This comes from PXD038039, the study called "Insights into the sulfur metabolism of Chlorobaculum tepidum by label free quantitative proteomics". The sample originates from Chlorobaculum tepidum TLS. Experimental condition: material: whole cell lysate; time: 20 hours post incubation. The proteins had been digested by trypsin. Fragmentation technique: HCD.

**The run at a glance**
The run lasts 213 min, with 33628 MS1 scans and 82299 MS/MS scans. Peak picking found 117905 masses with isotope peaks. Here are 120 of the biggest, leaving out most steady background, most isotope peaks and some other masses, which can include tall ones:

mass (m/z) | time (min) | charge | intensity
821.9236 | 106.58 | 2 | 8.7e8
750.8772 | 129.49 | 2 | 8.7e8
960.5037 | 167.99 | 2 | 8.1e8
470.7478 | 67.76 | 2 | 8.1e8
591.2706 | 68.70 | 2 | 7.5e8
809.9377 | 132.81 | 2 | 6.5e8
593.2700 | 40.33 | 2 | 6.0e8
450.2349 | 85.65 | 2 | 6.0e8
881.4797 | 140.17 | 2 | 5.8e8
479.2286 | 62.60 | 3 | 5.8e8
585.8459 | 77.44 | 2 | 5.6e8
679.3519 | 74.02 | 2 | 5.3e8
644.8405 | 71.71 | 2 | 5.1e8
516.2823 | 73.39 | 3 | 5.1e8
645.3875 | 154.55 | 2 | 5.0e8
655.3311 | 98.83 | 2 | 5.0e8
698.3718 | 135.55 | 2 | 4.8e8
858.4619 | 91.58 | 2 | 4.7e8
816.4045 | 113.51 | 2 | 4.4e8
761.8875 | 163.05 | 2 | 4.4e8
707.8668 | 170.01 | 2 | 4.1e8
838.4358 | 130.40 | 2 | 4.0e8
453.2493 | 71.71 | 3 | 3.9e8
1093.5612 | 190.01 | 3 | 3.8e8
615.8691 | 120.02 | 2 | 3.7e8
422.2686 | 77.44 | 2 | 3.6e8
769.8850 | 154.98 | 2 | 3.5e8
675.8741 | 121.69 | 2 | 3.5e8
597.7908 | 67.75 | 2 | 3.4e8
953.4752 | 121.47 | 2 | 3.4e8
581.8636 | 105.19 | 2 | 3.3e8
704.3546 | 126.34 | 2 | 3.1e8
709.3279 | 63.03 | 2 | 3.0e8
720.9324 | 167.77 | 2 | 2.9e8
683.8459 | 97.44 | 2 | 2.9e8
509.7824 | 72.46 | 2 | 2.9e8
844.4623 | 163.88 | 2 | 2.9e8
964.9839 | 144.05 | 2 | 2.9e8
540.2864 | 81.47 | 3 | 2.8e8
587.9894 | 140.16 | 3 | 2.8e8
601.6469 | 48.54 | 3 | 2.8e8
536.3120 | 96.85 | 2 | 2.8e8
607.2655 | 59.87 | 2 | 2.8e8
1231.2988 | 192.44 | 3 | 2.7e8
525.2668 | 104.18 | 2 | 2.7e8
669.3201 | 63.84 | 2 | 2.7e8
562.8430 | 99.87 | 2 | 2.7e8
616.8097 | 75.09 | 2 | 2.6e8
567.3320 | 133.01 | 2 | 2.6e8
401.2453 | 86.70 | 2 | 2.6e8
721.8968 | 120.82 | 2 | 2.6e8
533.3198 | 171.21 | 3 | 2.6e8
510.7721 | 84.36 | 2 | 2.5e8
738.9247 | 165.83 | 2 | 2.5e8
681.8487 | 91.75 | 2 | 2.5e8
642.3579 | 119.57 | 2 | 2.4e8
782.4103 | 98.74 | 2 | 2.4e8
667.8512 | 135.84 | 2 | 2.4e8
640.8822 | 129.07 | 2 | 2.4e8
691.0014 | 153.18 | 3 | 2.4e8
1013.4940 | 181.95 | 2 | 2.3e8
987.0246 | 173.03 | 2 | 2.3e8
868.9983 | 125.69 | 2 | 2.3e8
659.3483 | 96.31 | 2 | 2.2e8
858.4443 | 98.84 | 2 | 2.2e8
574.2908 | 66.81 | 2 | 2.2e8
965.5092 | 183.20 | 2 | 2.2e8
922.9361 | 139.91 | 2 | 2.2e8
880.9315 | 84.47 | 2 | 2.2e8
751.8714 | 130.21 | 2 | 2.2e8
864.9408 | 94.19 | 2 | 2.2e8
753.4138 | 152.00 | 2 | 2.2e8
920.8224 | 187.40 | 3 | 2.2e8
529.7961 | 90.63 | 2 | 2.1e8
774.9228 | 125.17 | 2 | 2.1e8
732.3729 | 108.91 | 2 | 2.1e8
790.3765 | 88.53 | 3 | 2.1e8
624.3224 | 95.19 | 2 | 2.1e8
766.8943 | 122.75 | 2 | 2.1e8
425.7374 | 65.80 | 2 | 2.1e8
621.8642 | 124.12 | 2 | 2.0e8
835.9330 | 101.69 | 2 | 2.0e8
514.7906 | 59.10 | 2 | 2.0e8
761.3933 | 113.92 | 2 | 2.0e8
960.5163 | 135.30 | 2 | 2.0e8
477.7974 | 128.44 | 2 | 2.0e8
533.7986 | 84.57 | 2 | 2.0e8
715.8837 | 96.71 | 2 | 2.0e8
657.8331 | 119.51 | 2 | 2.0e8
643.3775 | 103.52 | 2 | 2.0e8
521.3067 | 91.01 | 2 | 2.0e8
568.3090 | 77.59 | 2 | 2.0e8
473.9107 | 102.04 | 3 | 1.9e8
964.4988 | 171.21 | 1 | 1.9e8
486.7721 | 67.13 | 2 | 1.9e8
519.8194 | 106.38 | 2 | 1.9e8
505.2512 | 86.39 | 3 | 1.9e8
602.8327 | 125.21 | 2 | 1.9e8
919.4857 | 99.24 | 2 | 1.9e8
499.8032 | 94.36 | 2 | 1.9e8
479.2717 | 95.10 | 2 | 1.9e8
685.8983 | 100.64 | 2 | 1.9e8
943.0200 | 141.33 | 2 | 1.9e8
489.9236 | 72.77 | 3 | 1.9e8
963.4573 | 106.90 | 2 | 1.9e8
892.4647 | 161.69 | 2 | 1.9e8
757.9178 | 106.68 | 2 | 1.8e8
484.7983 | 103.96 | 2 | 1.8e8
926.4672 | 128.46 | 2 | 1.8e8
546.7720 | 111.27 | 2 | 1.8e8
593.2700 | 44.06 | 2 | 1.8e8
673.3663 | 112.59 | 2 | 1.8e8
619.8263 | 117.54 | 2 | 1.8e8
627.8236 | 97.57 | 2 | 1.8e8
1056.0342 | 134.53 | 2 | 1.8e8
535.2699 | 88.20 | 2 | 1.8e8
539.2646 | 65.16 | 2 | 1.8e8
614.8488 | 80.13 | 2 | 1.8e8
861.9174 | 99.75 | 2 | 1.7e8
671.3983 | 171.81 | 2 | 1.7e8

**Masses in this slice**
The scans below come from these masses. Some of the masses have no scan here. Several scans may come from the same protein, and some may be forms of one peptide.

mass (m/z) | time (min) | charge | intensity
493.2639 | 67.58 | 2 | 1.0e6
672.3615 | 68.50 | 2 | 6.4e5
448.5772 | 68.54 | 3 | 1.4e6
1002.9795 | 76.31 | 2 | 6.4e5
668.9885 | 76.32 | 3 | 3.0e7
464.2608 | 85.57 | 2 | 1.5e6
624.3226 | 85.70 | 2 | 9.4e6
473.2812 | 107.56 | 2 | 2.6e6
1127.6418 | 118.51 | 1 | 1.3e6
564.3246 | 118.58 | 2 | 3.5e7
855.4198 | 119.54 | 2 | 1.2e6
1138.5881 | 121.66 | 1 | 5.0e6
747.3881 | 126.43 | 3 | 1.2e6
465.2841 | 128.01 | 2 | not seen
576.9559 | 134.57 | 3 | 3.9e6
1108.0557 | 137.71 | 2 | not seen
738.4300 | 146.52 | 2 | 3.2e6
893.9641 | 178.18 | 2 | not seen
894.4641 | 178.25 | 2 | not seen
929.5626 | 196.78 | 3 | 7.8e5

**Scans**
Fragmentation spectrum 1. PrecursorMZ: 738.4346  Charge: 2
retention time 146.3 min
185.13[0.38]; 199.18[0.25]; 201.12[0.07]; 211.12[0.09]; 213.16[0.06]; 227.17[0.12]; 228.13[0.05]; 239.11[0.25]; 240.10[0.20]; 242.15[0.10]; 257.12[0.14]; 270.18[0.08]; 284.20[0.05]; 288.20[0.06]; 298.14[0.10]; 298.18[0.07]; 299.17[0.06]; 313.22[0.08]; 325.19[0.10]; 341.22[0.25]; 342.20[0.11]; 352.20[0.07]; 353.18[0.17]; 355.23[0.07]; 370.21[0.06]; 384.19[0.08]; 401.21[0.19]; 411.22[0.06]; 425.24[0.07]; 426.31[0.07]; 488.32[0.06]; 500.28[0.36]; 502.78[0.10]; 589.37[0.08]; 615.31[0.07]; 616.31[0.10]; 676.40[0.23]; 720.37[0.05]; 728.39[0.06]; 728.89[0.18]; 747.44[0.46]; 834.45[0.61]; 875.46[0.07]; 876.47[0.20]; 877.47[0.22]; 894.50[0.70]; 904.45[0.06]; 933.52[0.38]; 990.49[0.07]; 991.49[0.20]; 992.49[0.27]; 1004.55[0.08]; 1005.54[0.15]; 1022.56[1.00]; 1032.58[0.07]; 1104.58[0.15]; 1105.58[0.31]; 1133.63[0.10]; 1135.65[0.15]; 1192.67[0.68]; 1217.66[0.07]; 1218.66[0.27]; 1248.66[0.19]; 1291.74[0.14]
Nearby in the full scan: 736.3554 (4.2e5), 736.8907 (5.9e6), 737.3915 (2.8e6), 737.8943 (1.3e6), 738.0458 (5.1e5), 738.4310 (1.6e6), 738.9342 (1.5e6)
Plausible peptides: {"ALVGIQFASTTVLR": "99%"}
Peak annotations:
1022.56: y9
894.50: y8
1192.67: y11
747.44: y7
185.13: b2
341.22: b4
676.40: y6
877.47: y8-NH3
1005.54: y9-NH3
1135.65: y10
1291.74: y12
242.15: internal IQ
502.78: y9-H2O++
313.22: a4
589.37: y5
270.18: internal LVG
1004.55: y9-H2O
201.12: internal TV
213.16: internal LV
299.17: internal GIQ
288.20: y2
488.32: y4
284.20: b3
Another precursor seems to contribute: QQILDFIDVPER, 2+, precursor 736.89. Ions: b2 257.12, b3 370.21, y3 401.21, y4 500.28, y5 615.31, y6 728.39, y7 875.46, y8 990.49

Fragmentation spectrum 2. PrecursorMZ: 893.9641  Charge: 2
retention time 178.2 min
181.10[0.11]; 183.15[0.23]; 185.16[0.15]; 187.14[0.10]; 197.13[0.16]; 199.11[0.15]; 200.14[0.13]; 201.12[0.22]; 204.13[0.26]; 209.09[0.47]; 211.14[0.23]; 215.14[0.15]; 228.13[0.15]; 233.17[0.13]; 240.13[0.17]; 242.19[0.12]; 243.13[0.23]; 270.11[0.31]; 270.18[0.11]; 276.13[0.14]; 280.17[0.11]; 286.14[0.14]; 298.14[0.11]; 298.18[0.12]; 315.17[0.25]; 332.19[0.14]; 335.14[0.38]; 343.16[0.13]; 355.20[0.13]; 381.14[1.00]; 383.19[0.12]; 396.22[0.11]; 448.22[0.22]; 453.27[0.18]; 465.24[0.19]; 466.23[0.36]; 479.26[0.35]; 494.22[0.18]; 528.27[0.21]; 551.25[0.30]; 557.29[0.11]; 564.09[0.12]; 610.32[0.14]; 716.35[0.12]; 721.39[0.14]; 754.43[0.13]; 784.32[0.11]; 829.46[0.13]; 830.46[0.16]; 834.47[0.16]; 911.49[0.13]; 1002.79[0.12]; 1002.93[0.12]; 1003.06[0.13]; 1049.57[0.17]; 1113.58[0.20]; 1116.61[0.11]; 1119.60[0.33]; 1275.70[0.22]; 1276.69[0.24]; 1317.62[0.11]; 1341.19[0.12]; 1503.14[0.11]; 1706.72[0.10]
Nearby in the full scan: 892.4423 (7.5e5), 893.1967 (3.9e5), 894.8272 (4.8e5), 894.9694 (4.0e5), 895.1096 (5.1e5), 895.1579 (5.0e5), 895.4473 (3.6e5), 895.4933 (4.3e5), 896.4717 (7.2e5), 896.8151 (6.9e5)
Plausible peptides: {"EPGDIGVADVIEIFQGK": "99%"}
Peak annotations:
381.14: b4-H2O
209.09: b2-H2O
479.26: y4
1119.60: y10
270.11: internal PGD
551.25: b6-H2O
204.13: y2
315.17: y3-NH3
1276.69: y12 M+1
1275.70: y12
494.22: b5-H2O
834.47: y7
199.11: a2
228.13: internal GVA
332.19: y3
721.39: y6
286.14: internal GDI
343.16: internal GDIG
383.19: internal PGDI
270.18: internal IGV

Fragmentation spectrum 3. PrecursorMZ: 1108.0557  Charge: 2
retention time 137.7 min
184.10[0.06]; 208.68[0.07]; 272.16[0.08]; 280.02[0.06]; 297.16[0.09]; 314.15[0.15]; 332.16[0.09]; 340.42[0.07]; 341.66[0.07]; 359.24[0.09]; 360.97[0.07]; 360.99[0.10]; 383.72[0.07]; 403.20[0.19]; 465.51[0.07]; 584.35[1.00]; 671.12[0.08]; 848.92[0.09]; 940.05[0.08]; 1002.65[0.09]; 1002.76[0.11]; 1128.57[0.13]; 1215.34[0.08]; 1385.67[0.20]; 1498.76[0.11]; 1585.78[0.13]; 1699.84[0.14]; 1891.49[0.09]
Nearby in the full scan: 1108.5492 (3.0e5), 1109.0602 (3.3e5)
Plausible peptides: {"MSLAINSIEQNSDIDPQALR": "90%"}
Peak annotations:
584.35: y5
1385.67: y12
403.20: b4
314.15: b3-H2O
1699.84: y15
1585.78: y14
1128.57: y10
1498.76: y13
359.24: y3
332.16: b3
297.16: internal PQA
272.16: internal SLA

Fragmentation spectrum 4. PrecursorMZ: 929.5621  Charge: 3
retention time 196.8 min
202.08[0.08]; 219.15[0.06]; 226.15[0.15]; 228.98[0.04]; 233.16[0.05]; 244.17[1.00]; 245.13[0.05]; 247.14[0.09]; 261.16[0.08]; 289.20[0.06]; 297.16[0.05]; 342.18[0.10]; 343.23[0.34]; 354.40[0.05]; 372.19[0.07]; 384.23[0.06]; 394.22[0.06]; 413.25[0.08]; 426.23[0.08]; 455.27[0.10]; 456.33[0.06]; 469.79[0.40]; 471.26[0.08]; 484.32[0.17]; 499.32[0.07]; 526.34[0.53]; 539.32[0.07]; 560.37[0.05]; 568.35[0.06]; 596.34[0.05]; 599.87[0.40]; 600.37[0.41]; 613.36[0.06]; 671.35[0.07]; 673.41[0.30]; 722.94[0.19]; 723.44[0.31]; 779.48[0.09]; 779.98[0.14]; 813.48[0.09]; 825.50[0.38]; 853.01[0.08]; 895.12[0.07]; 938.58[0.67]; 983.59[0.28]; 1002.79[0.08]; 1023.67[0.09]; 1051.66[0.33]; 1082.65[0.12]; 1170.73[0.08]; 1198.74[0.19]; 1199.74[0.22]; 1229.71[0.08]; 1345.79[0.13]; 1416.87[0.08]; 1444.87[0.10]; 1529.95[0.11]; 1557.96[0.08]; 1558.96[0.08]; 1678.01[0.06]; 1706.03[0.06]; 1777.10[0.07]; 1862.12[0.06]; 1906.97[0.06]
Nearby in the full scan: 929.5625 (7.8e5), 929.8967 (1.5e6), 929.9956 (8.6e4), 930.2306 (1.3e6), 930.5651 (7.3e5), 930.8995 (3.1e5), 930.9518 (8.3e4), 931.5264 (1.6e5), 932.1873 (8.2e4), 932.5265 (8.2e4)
Plausible peptides: {"RTLLPPFIIFFVLFVGINSLGVVPK": "99%"}
Peak annotations:
244.17: y2
938.58: b8
526.34: b9++
600.37: b10++ M+1
599.87: b10++
469.79: b8++
825.50: b7
343.23: y3
1051.66: b9
723.44: b12++ M+1
673.41: b11++
983.59: y10
1199.74: b10 M+1
1198.74: b10
722.94: b12++
484.32: b4
226.15: y2-H2O
779.98: b13++ M+1
1345.79: b11
1082.65: y11
1529.95: a13
455.27: internal LPPF
342.18: internal PPF
1444.87: b12
779.48: b13++
813.48: y8
247.14: internal FV
1023.67: a9
1558.96: b13 M+1
1416.87: a12
1229.71: y12
413.25: b7++
202.08: internal NS
853.01: b14++
261.16: internal FI
1557.96: b13
372.19: internal GINS
499.32: y5
568.35: internal PPFII
384.23: internal VGIN
219.15: internal FV-CO
394.22: internal FFV
456.33: a4
245.13: internal PF
233.16: internal FI-CO

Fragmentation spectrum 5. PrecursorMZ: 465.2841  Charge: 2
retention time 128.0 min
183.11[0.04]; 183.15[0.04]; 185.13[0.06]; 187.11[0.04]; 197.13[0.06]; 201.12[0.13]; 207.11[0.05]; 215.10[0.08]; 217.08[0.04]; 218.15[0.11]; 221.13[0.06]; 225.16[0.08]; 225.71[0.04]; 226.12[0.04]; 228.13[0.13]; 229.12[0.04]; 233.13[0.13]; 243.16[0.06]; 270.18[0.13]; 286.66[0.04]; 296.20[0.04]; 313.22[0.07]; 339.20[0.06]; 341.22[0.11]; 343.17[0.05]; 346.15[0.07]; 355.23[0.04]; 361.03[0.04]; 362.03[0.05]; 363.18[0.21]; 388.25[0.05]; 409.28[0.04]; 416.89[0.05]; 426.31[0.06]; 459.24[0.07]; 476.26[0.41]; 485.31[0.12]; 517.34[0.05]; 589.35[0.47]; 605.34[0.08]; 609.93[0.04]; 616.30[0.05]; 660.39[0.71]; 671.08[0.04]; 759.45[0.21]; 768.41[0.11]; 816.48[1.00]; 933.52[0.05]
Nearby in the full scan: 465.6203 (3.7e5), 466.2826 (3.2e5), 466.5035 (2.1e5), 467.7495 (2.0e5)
Plausible peptides: {"IGVALLGMR": "99%"}
Peak annotations:
816.48: y8
660.39: y6
589.35: y5
476.26: y4
363.18: y3
759.45: y7
270.18: b3
228.13: internal GVA
341.22: b4
459.24: y4-NH3
346.15: y3-NH3
313.22: a4
185.13: internal AL
355.23: internal ALLG
286.66: y5-NH3++

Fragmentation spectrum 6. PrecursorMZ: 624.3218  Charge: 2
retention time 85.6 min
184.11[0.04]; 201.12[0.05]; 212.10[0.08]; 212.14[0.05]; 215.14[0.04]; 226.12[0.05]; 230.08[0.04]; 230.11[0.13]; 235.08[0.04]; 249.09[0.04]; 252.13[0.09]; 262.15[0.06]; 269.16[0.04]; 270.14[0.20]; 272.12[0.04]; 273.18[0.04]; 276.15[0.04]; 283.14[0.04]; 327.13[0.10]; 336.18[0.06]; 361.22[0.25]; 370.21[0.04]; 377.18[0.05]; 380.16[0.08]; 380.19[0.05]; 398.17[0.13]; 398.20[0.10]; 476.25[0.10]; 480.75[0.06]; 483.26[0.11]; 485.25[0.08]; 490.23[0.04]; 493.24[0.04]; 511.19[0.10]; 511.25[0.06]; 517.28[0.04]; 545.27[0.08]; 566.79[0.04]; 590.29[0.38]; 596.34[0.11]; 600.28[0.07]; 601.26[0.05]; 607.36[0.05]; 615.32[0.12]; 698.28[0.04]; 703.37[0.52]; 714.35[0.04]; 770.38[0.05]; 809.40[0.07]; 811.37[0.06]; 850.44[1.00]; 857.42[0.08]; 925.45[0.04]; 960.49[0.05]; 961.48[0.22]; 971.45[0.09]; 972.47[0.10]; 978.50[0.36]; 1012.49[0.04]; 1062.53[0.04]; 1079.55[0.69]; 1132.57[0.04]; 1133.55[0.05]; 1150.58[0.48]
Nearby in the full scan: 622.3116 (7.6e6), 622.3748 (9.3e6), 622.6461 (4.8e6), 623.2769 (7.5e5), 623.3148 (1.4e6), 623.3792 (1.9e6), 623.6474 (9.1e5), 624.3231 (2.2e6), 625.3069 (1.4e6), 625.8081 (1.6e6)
Plausible peptides: {"PATQFINDVSR": "99%"}
Peak annotations:
850.44: y7
1079.55: y9
703.37: y6
1150.58: y10
590.29: y5
978.50: y8
361.22: y3
961.48: y8-NH3
270.14: b3
230.11: internal TQ
615.32: p-H2O++
398.20: b4
476.25: y4
252.13: b3-H2O
545.27: b5
212.10: internal TQ-H2O
262.15: y2
480.75: y8-H2O++
377.18: internal TQF
380.19: b4-H2O
960.49: y8-H2O
1133.55: y10-NH3
1062.53: y9-NH3
517.28: a5
230.08: internal ND
1132.57: y10-H2O
566.79: y10-H2O++
490.23: internal FIND
370.21: a4

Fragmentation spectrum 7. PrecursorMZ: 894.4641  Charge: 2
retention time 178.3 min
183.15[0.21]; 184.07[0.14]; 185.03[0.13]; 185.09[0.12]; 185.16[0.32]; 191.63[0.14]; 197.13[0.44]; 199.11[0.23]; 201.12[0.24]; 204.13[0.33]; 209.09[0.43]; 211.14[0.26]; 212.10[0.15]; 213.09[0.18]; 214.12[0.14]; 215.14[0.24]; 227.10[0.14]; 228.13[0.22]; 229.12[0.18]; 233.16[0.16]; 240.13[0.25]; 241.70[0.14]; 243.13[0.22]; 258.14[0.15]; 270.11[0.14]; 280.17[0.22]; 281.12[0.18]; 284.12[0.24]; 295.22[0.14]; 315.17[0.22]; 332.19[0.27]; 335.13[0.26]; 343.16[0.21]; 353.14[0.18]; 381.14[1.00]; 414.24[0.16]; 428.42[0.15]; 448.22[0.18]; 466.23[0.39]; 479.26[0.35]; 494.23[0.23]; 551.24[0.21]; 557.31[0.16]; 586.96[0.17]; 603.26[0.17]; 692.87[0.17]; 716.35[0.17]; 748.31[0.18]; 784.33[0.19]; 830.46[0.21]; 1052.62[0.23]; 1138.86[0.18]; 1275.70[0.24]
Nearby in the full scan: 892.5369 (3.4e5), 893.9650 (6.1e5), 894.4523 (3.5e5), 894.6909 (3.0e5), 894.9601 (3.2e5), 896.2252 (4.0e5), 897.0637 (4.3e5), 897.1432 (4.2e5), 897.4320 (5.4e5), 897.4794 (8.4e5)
Plausible peptides: {"EPGDIGVADVIEIFQGK with an M+1 precursor": "90%"}
Peak annotations:
381.14: b4-H2O
209.09: b2-H2O
479.26: y4
204.13: y2
332.19: y3
284.12: b3
1275.70: y12
199.11: a2
494.23: b5-H2O
315.17: y3-NH3
228.13: internal GVA
343.16: internal GDIG
551.24: b6-H2O
227.10: b2
270.11: internal PGD

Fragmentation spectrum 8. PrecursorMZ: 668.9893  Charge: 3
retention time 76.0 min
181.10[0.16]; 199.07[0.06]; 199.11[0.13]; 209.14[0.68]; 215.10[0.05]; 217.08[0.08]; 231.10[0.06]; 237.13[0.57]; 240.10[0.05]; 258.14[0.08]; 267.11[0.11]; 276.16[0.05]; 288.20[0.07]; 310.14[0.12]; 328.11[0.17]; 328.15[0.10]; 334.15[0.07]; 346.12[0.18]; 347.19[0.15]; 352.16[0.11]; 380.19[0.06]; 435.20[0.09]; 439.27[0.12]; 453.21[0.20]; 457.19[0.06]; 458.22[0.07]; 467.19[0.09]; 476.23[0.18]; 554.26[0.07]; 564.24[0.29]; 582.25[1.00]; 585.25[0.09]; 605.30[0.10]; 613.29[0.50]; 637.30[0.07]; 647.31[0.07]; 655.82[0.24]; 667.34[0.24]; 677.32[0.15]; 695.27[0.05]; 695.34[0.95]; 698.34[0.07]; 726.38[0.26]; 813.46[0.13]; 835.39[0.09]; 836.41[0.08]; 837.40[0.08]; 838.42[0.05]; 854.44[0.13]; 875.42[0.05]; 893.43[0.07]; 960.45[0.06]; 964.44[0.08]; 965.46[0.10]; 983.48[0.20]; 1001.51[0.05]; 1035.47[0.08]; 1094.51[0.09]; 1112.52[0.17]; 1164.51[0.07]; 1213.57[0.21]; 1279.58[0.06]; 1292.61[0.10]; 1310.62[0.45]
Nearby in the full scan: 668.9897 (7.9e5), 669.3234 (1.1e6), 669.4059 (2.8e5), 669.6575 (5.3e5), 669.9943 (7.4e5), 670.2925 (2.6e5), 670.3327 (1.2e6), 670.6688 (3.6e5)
Plausible peptides: {"HVDTEIPTEEQIHEAEK": "99%"}
Peak annotations:
582.25: b5
695.34: b6
209.14: a2
237.13: b2
613.29: y5
1310.62: y11
564.24: b5-H2O
726.38: y6
655.82: y11++
667.34: a6
1213.57: y10
983.48: y8
453.21: b4
476.23: y4
346.12: internal DTE
328.11: internal DTE-H2O
1112.52: y9
181.10: internal PT-H2O
347.19: y3
677.32: b6-H2O
199.11: internal PT
854.44: y7
310.14: internal PTE-H2O
352.16: b3
267.11: internal HE
965.46: y8-H2O
1292.61: y11-H2O
328.15: internal PTE
1094.51: y9-H2O
435.20: b4-H2O
585.25: internal PTEEQ
467.19: internal HEAE
258.14: y2-H2O
837.40: y7-NH3
217.08: internal DT
458.22: y4-H2O
334.15: b3-H2O
893.43: b8
554.26: a5
698.34: internal PTEEQI
231.10: internal TE
199.07: internal DT-H2O
457.19: internal PTEE
380.19: internal IHE
1279.58: b11
215.10: internal VD
276.16: y2
875.42: b8-H2O

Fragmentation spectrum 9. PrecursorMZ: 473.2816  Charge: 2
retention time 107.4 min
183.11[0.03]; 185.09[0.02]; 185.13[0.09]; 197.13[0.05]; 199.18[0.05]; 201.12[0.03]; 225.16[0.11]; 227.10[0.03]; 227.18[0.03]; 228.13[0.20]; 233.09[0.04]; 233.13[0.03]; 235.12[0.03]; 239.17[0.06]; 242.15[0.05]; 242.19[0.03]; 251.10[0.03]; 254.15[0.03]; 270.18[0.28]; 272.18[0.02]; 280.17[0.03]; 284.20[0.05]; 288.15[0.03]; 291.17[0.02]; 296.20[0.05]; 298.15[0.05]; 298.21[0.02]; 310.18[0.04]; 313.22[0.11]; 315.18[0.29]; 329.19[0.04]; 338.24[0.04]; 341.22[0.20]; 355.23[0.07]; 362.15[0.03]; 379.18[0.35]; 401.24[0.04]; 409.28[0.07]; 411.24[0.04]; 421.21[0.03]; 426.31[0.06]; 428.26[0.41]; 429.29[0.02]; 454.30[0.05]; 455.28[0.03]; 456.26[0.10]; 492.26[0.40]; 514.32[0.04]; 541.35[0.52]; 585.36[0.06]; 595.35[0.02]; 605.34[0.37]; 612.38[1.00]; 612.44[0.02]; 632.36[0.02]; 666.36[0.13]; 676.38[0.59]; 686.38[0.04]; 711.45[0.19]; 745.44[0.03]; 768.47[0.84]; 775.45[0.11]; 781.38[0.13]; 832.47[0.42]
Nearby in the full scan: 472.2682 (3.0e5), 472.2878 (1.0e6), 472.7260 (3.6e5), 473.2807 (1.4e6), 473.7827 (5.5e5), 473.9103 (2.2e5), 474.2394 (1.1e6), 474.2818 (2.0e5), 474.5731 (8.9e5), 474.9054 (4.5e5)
Against scan 5, the neutral mass is about 16.00 Da heavier. Recurring here: scan 5's b3 and b4. Shifted by that mass: scan 5's y3 to 379.18, y4 to 492.26, y5 to 605.34, y6 to 676.38, y7 to 775.45.
Plausible peptides: {"IGVALLGM(+15.99)R": "99%"}
Peak annotations:
612.38: y6-CH4SO
768.47: y8-CH4SO
676.38: y6
541.35: y5-CH4SO
832.47: y8
428.26: y4-CH4SO
492.26: y4
605.34: y5
379.18: y3
315.18: y3-CH4SO
270.18: b3
228.13: internal GVA
341.22: b4
711.45: y7-CH4SO
775.45: y7
313.22: a4
355.23: internal ALLG
426.31: a5
454.30: b5
284.20: internal VAL
242.19: a3
362.15: y3-NH3
298.21: internal ALL

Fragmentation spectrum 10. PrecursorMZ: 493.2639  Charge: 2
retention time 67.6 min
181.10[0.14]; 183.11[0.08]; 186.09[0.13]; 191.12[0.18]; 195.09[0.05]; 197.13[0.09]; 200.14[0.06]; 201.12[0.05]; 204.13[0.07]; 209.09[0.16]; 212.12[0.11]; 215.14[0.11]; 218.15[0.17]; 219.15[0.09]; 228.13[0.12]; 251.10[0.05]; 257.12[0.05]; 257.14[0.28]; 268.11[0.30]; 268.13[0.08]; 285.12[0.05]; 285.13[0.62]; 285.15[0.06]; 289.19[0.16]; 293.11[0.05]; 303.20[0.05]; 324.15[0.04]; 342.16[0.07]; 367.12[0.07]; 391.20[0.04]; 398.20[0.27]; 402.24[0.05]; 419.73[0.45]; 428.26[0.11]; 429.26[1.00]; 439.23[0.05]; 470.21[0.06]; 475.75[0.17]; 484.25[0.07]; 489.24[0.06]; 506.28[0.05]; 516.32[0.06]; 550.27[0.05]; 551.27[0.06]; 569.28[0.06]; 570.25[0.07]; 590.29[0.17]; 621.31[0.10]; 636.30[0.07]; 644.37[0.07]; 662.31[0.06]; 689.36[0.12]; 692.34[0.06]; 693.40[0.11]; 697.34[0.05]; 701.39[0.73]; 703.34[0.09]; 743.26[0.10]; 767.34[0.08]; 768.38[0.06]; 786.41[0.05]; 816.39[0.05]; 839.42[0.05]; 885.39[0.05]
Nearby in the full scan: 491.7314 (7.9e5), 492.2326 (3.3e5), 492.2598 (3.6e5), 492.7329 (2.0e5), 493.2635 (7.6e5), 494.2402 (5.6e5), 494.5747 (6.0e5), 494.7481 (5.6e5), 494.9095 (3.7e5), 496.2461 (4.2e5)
Plausible peptides: {"FHGQVQAAK": "99%"}
Peak annotations:
701.39: y7
285.13: b2
419.73: y8++
257.14: a2
218.15: y2
289.19: y3
644.37: y6
342.16: b3
484.25: p-H2O++
569.28: b5
200.14: y2-H2O
768.38: b7
470.21: b4
285.15: internal GQV
516.32: y5
551.27: b5-H2O
697.34: b6
201.12: y2-NH3
839.42: b8
324.15: b3-H2O

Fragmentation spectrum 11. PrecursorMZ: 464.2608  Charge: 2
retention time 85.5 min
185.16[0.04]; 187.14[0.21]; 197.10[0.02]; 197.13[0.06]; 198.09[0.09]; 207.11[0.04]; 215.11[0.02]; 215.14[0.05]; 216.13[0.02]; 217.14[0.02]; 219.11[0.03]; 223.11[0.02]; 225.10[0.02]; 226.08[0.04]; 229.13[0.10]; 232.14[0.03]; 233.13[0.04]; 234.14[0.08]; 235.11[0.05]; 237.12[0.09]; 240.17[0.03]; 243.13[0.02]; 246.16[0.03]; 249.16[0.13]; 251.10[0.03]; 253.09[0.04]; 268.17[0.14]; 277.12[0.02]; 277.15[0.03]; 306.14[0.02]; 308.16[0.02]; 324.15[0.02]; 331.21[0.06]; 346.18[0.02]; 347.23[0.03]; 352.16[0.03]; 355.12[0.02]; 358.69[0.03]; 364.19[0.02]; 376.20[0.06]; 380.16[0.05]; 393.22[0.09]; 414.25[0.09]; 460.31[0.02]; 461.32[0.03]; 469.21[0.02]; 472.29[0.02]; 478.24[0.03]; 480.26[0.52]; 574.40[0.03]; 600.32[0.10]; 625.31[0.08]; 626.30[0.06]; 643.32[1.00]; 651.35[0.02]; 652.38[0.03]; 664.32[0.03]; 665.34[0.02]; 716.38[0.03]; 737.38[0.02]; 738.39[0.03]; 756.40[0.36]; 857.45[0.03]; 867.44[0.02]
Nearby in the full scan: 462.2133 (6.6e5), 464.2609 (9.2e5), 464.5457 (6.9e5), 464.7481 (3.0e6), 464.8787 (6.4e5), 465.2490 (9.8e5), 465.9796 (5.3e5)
Plausible peptides: {"YSFARKR": "30%", "none of these": "70%"}
Peak annotations:
625.31: b5
380.16: b3-H2O
251.10: b2
469.21: b4
223.11: a2

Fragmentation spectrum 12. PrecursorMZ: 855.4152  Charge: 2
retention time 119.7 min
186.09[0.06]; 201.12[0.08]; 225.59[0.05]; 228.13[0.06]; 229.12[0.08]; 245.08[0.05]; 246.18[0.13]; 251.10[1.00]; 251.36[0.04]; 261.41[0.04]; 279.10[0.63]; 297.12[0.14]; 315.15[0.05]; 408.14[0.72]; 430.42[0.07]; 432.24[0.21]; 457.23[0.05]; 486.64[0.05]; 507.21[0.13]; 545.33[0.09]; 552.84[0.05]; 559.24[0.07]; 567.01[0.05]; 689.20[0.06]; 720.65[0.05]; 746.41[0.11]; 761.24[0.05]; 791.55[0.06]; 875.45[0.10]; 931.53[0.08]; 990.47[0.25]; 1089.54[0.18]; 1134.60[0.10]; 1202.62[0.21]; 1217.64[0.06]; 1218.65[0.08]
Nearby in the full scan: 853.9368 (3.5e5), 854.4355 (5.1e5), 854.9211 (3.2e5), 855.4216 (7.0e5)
Plausible peptides: unassigned
A peptide near this m/z would explain some peaks: DYEVLVDESNLGEVK, 2+, precursor 854.92. Ions: y2 246.18, b2 279.10, b3 408.14, y4 432.24, b4 507.21, y5 545.33, y7 746.41, y8 875.45, y9 990.47, y10 1089.54, y11 1202.62

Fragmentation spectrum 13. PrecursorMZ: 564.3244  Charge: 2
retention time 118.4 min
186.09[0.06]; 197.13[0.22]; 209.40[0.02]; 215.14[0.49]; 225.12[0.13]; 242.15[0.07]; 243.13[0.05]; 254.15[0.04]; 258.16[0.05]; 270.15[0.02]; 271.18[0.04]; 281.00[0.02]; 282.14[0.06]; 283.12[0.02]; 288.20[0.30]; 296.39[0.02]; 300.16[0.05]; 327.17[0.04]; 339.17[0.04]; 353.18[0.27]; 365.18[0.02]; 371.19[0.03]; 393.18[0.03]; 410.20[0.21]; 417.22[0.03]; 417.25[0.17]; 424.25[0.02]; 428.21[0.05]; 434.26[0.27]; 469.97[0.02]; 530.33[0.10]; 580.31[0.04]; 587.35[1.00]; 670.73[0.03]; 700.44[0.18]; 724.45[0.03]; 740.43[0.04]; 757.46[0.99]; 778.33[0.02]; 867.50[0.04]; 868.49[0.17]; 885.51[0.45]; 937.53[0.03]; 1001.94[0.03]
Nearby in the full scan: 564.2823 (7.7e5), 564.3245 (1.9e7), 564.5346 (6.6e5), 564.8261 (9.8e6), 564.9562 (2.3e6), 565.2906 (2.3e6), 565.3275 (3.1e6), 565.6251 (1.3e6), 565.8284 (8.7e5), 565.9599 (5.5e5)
Plausible peptides: {"ELQGLGLEIR": "99%"}
Peak annotations:
587.35: y5
757.46: y7
215.14: a2
885.51: y8
288.20: y2
353.18: b3-H2O
434.26: y8-H2O++
410.20: b4-H2O
700.44: y6
417.25: y3
868.49: y8-NH3
225.12: b2-H2O
530.33: y4
242.15: internal LQ
186.09: internal QG
282.14: internal GLE-H2O
243.13: b2
300.16: internal GLE
428.21: b4
740.43: y7-NH3
867.50: y8-H2O
580.31: b6-H2O
271.18: y2-NH3
371.19: b3

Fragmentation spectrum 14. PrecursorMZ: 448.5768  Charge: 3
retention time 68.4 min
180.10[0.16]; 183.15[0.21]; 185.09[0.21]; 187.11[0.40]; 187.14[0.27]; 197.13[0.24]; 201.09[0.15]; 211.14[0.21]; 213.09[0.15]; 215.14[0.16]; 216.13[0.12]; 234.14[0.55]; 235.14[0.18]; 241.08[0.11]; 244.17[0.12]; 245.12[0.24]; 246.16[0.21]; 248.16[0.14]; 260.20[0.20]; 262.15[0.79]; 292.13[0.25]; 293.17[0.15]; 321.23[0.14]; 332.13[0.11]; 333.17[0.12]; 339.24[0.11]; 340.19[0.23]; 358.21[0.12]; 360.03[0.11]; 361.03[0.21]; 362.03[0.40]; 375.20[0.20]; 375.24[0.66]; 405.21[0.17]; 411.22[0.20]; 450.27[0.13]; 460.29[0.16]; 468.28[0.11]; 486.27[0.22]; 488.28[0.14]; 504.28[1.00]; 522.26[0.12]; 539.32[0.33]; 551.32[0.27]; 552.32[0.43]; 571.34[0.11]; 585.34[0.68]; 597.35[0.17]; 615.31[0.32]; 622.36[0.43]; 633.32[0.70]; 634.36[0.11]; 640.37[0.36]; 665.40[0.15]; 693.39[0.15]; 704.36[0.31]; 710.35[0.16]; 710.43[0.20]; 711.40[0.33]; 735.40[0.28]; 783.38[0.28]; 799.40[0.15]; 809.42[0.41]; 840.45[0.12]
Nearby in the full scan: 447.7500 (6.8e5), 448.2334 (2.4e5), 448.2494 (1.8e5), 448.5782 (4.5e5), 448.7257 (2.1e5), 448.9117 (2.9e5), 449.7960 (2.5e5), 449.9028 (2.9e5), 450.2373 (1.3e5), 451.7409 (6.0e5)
Plausible peptides: {"KPLEATAEEISR": "99%"}
Peak annotations:
504.28: y4
262.15: y2
633.32: y5
375.24: y3
622.36: b6-H2O
640.37: b6
539.32: b5
711.40: b7
615.31: y5-H2O
704.36: y6
245.12: y2-NH3
340.19: internal PLE
486.27: y4-H2O
183.15: internal PL-CO
211.14: internal PL
411.22: internal PLEA
201.09: internal EA
693.39: b7-H2O
321.23: b3-H2O
450.27: b4-H2O
358.21: y3-NH3
840.45: b8
468.28: b4
339.24: b3

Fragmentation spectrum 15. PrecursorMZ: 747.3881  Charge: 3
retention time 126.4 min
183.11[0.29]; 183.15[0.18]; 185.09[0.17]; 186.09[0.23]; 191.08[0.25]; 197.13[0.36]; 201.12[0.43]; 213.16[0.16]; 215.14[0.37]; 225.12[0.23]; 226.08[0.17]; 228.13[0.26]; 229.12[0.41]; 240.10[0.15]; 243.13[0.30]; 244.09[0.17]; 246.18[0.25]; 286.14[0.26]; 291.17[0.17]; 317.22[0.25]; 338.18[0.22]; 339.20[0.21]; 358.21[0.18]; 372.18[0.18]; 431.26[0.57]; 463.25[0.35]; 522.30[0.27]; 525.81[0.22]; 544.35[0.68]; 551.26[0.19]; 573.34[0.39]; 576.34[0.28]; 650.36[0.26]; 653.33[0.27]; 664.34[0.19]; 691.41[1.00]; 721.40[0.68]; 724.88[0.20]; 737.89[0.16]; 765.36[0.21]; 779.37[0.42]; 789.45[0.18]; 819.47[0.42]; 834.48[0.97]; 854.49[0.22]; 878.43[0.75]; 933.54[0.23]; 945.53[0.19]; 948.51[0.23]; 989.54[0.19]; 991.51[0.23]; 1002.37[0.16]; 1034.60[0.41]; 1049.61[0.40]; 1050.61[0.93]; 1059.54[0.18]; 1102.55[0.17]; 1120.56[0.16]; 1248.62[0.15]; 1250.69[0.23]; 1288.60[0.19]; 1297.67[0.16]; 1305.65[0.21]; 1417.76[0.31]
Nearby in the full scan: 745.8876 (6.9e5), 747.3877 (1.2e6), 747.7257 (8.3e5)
Plausible peptides: {"LDGVETAHPFVEGQAIITASGK": "90%"}
Peak annotations:
201.12: a2
229.12: b2
463.25: y5
1417.76: y14
576.34: y6
286.14: b3
945.53: y10
291.17: y3

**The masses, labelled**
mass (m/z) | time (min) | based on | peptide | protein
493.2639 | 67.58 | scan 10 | FHGQVQAAK | CT0845
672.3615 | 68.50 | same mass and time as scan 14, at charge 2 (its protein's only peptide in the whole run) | KPLEATAEEISR | rsmH (rests on one peptide)
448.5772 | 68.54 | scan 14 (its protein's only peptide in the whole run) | KPLEATAEEISR | rsmH (rests on one peptide)
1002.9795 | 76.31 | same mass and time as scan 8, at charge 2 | HVDTEIPTEEQIHEAEK | CT0845
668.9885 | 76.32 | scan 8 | HVDTEIPTEEQIHEAEK | CT0845
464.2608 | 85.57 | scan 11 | YSFARKR (only a guess) | ABC transporter permease (Q8KDF0), if the peptide is right
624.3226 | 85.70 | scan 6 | PATQFINDVSR | CT0845
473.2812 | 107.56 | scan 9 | IGVALLGM(+15.99)R | CT0845
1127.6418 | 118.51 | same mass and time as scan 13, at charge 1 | ELQGLGLEIR | rpoB
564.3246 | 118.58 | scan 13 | ELQGLGLEIR | rpoB
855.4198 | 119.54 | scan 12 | not assigned | -
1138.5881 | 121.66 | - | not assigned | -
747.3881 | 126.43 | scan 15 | LDGVETAHPFVEGQAIITASGK | ABC transporter permease (Q8KDF0)
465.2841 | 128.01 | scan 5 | IGVALLGMR | CT0845
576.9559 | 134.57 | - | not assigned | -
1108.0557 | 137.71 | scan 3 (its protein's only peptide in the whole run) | MSLAINSIEQNSDIDPQALR | YkuD domain-containing protein (Q8KBC6) (rests on one peptide)
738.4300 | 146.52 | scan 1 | ALVGIQFASTTVLR | CT0845
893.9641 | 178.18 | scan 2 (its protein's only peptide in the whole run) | EPGDIGVADVIEIFQGK | Rrf2 family protein (Q8KBT1) (rests on one peptide)
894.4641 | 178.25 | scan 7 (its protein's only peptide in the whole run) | EPGDIGVADVIEIFQGK with an M+1 precursor | Rrf2 family protein (Q8KBT1) (rests on one peptide)
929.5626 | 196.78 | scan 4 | RTLLPPFIIFFVLFVGINSLGVVPK | CT0845

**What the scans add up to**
- Scans 1, 4, 5, 6, 8, 9 and 10: 6 peptides of UPF0324 membrane protein CT0845 (CT0845, Q8KE45). These scans cover residues 3-19, 22-30, 82-104 and 274-309 of its 358 residues.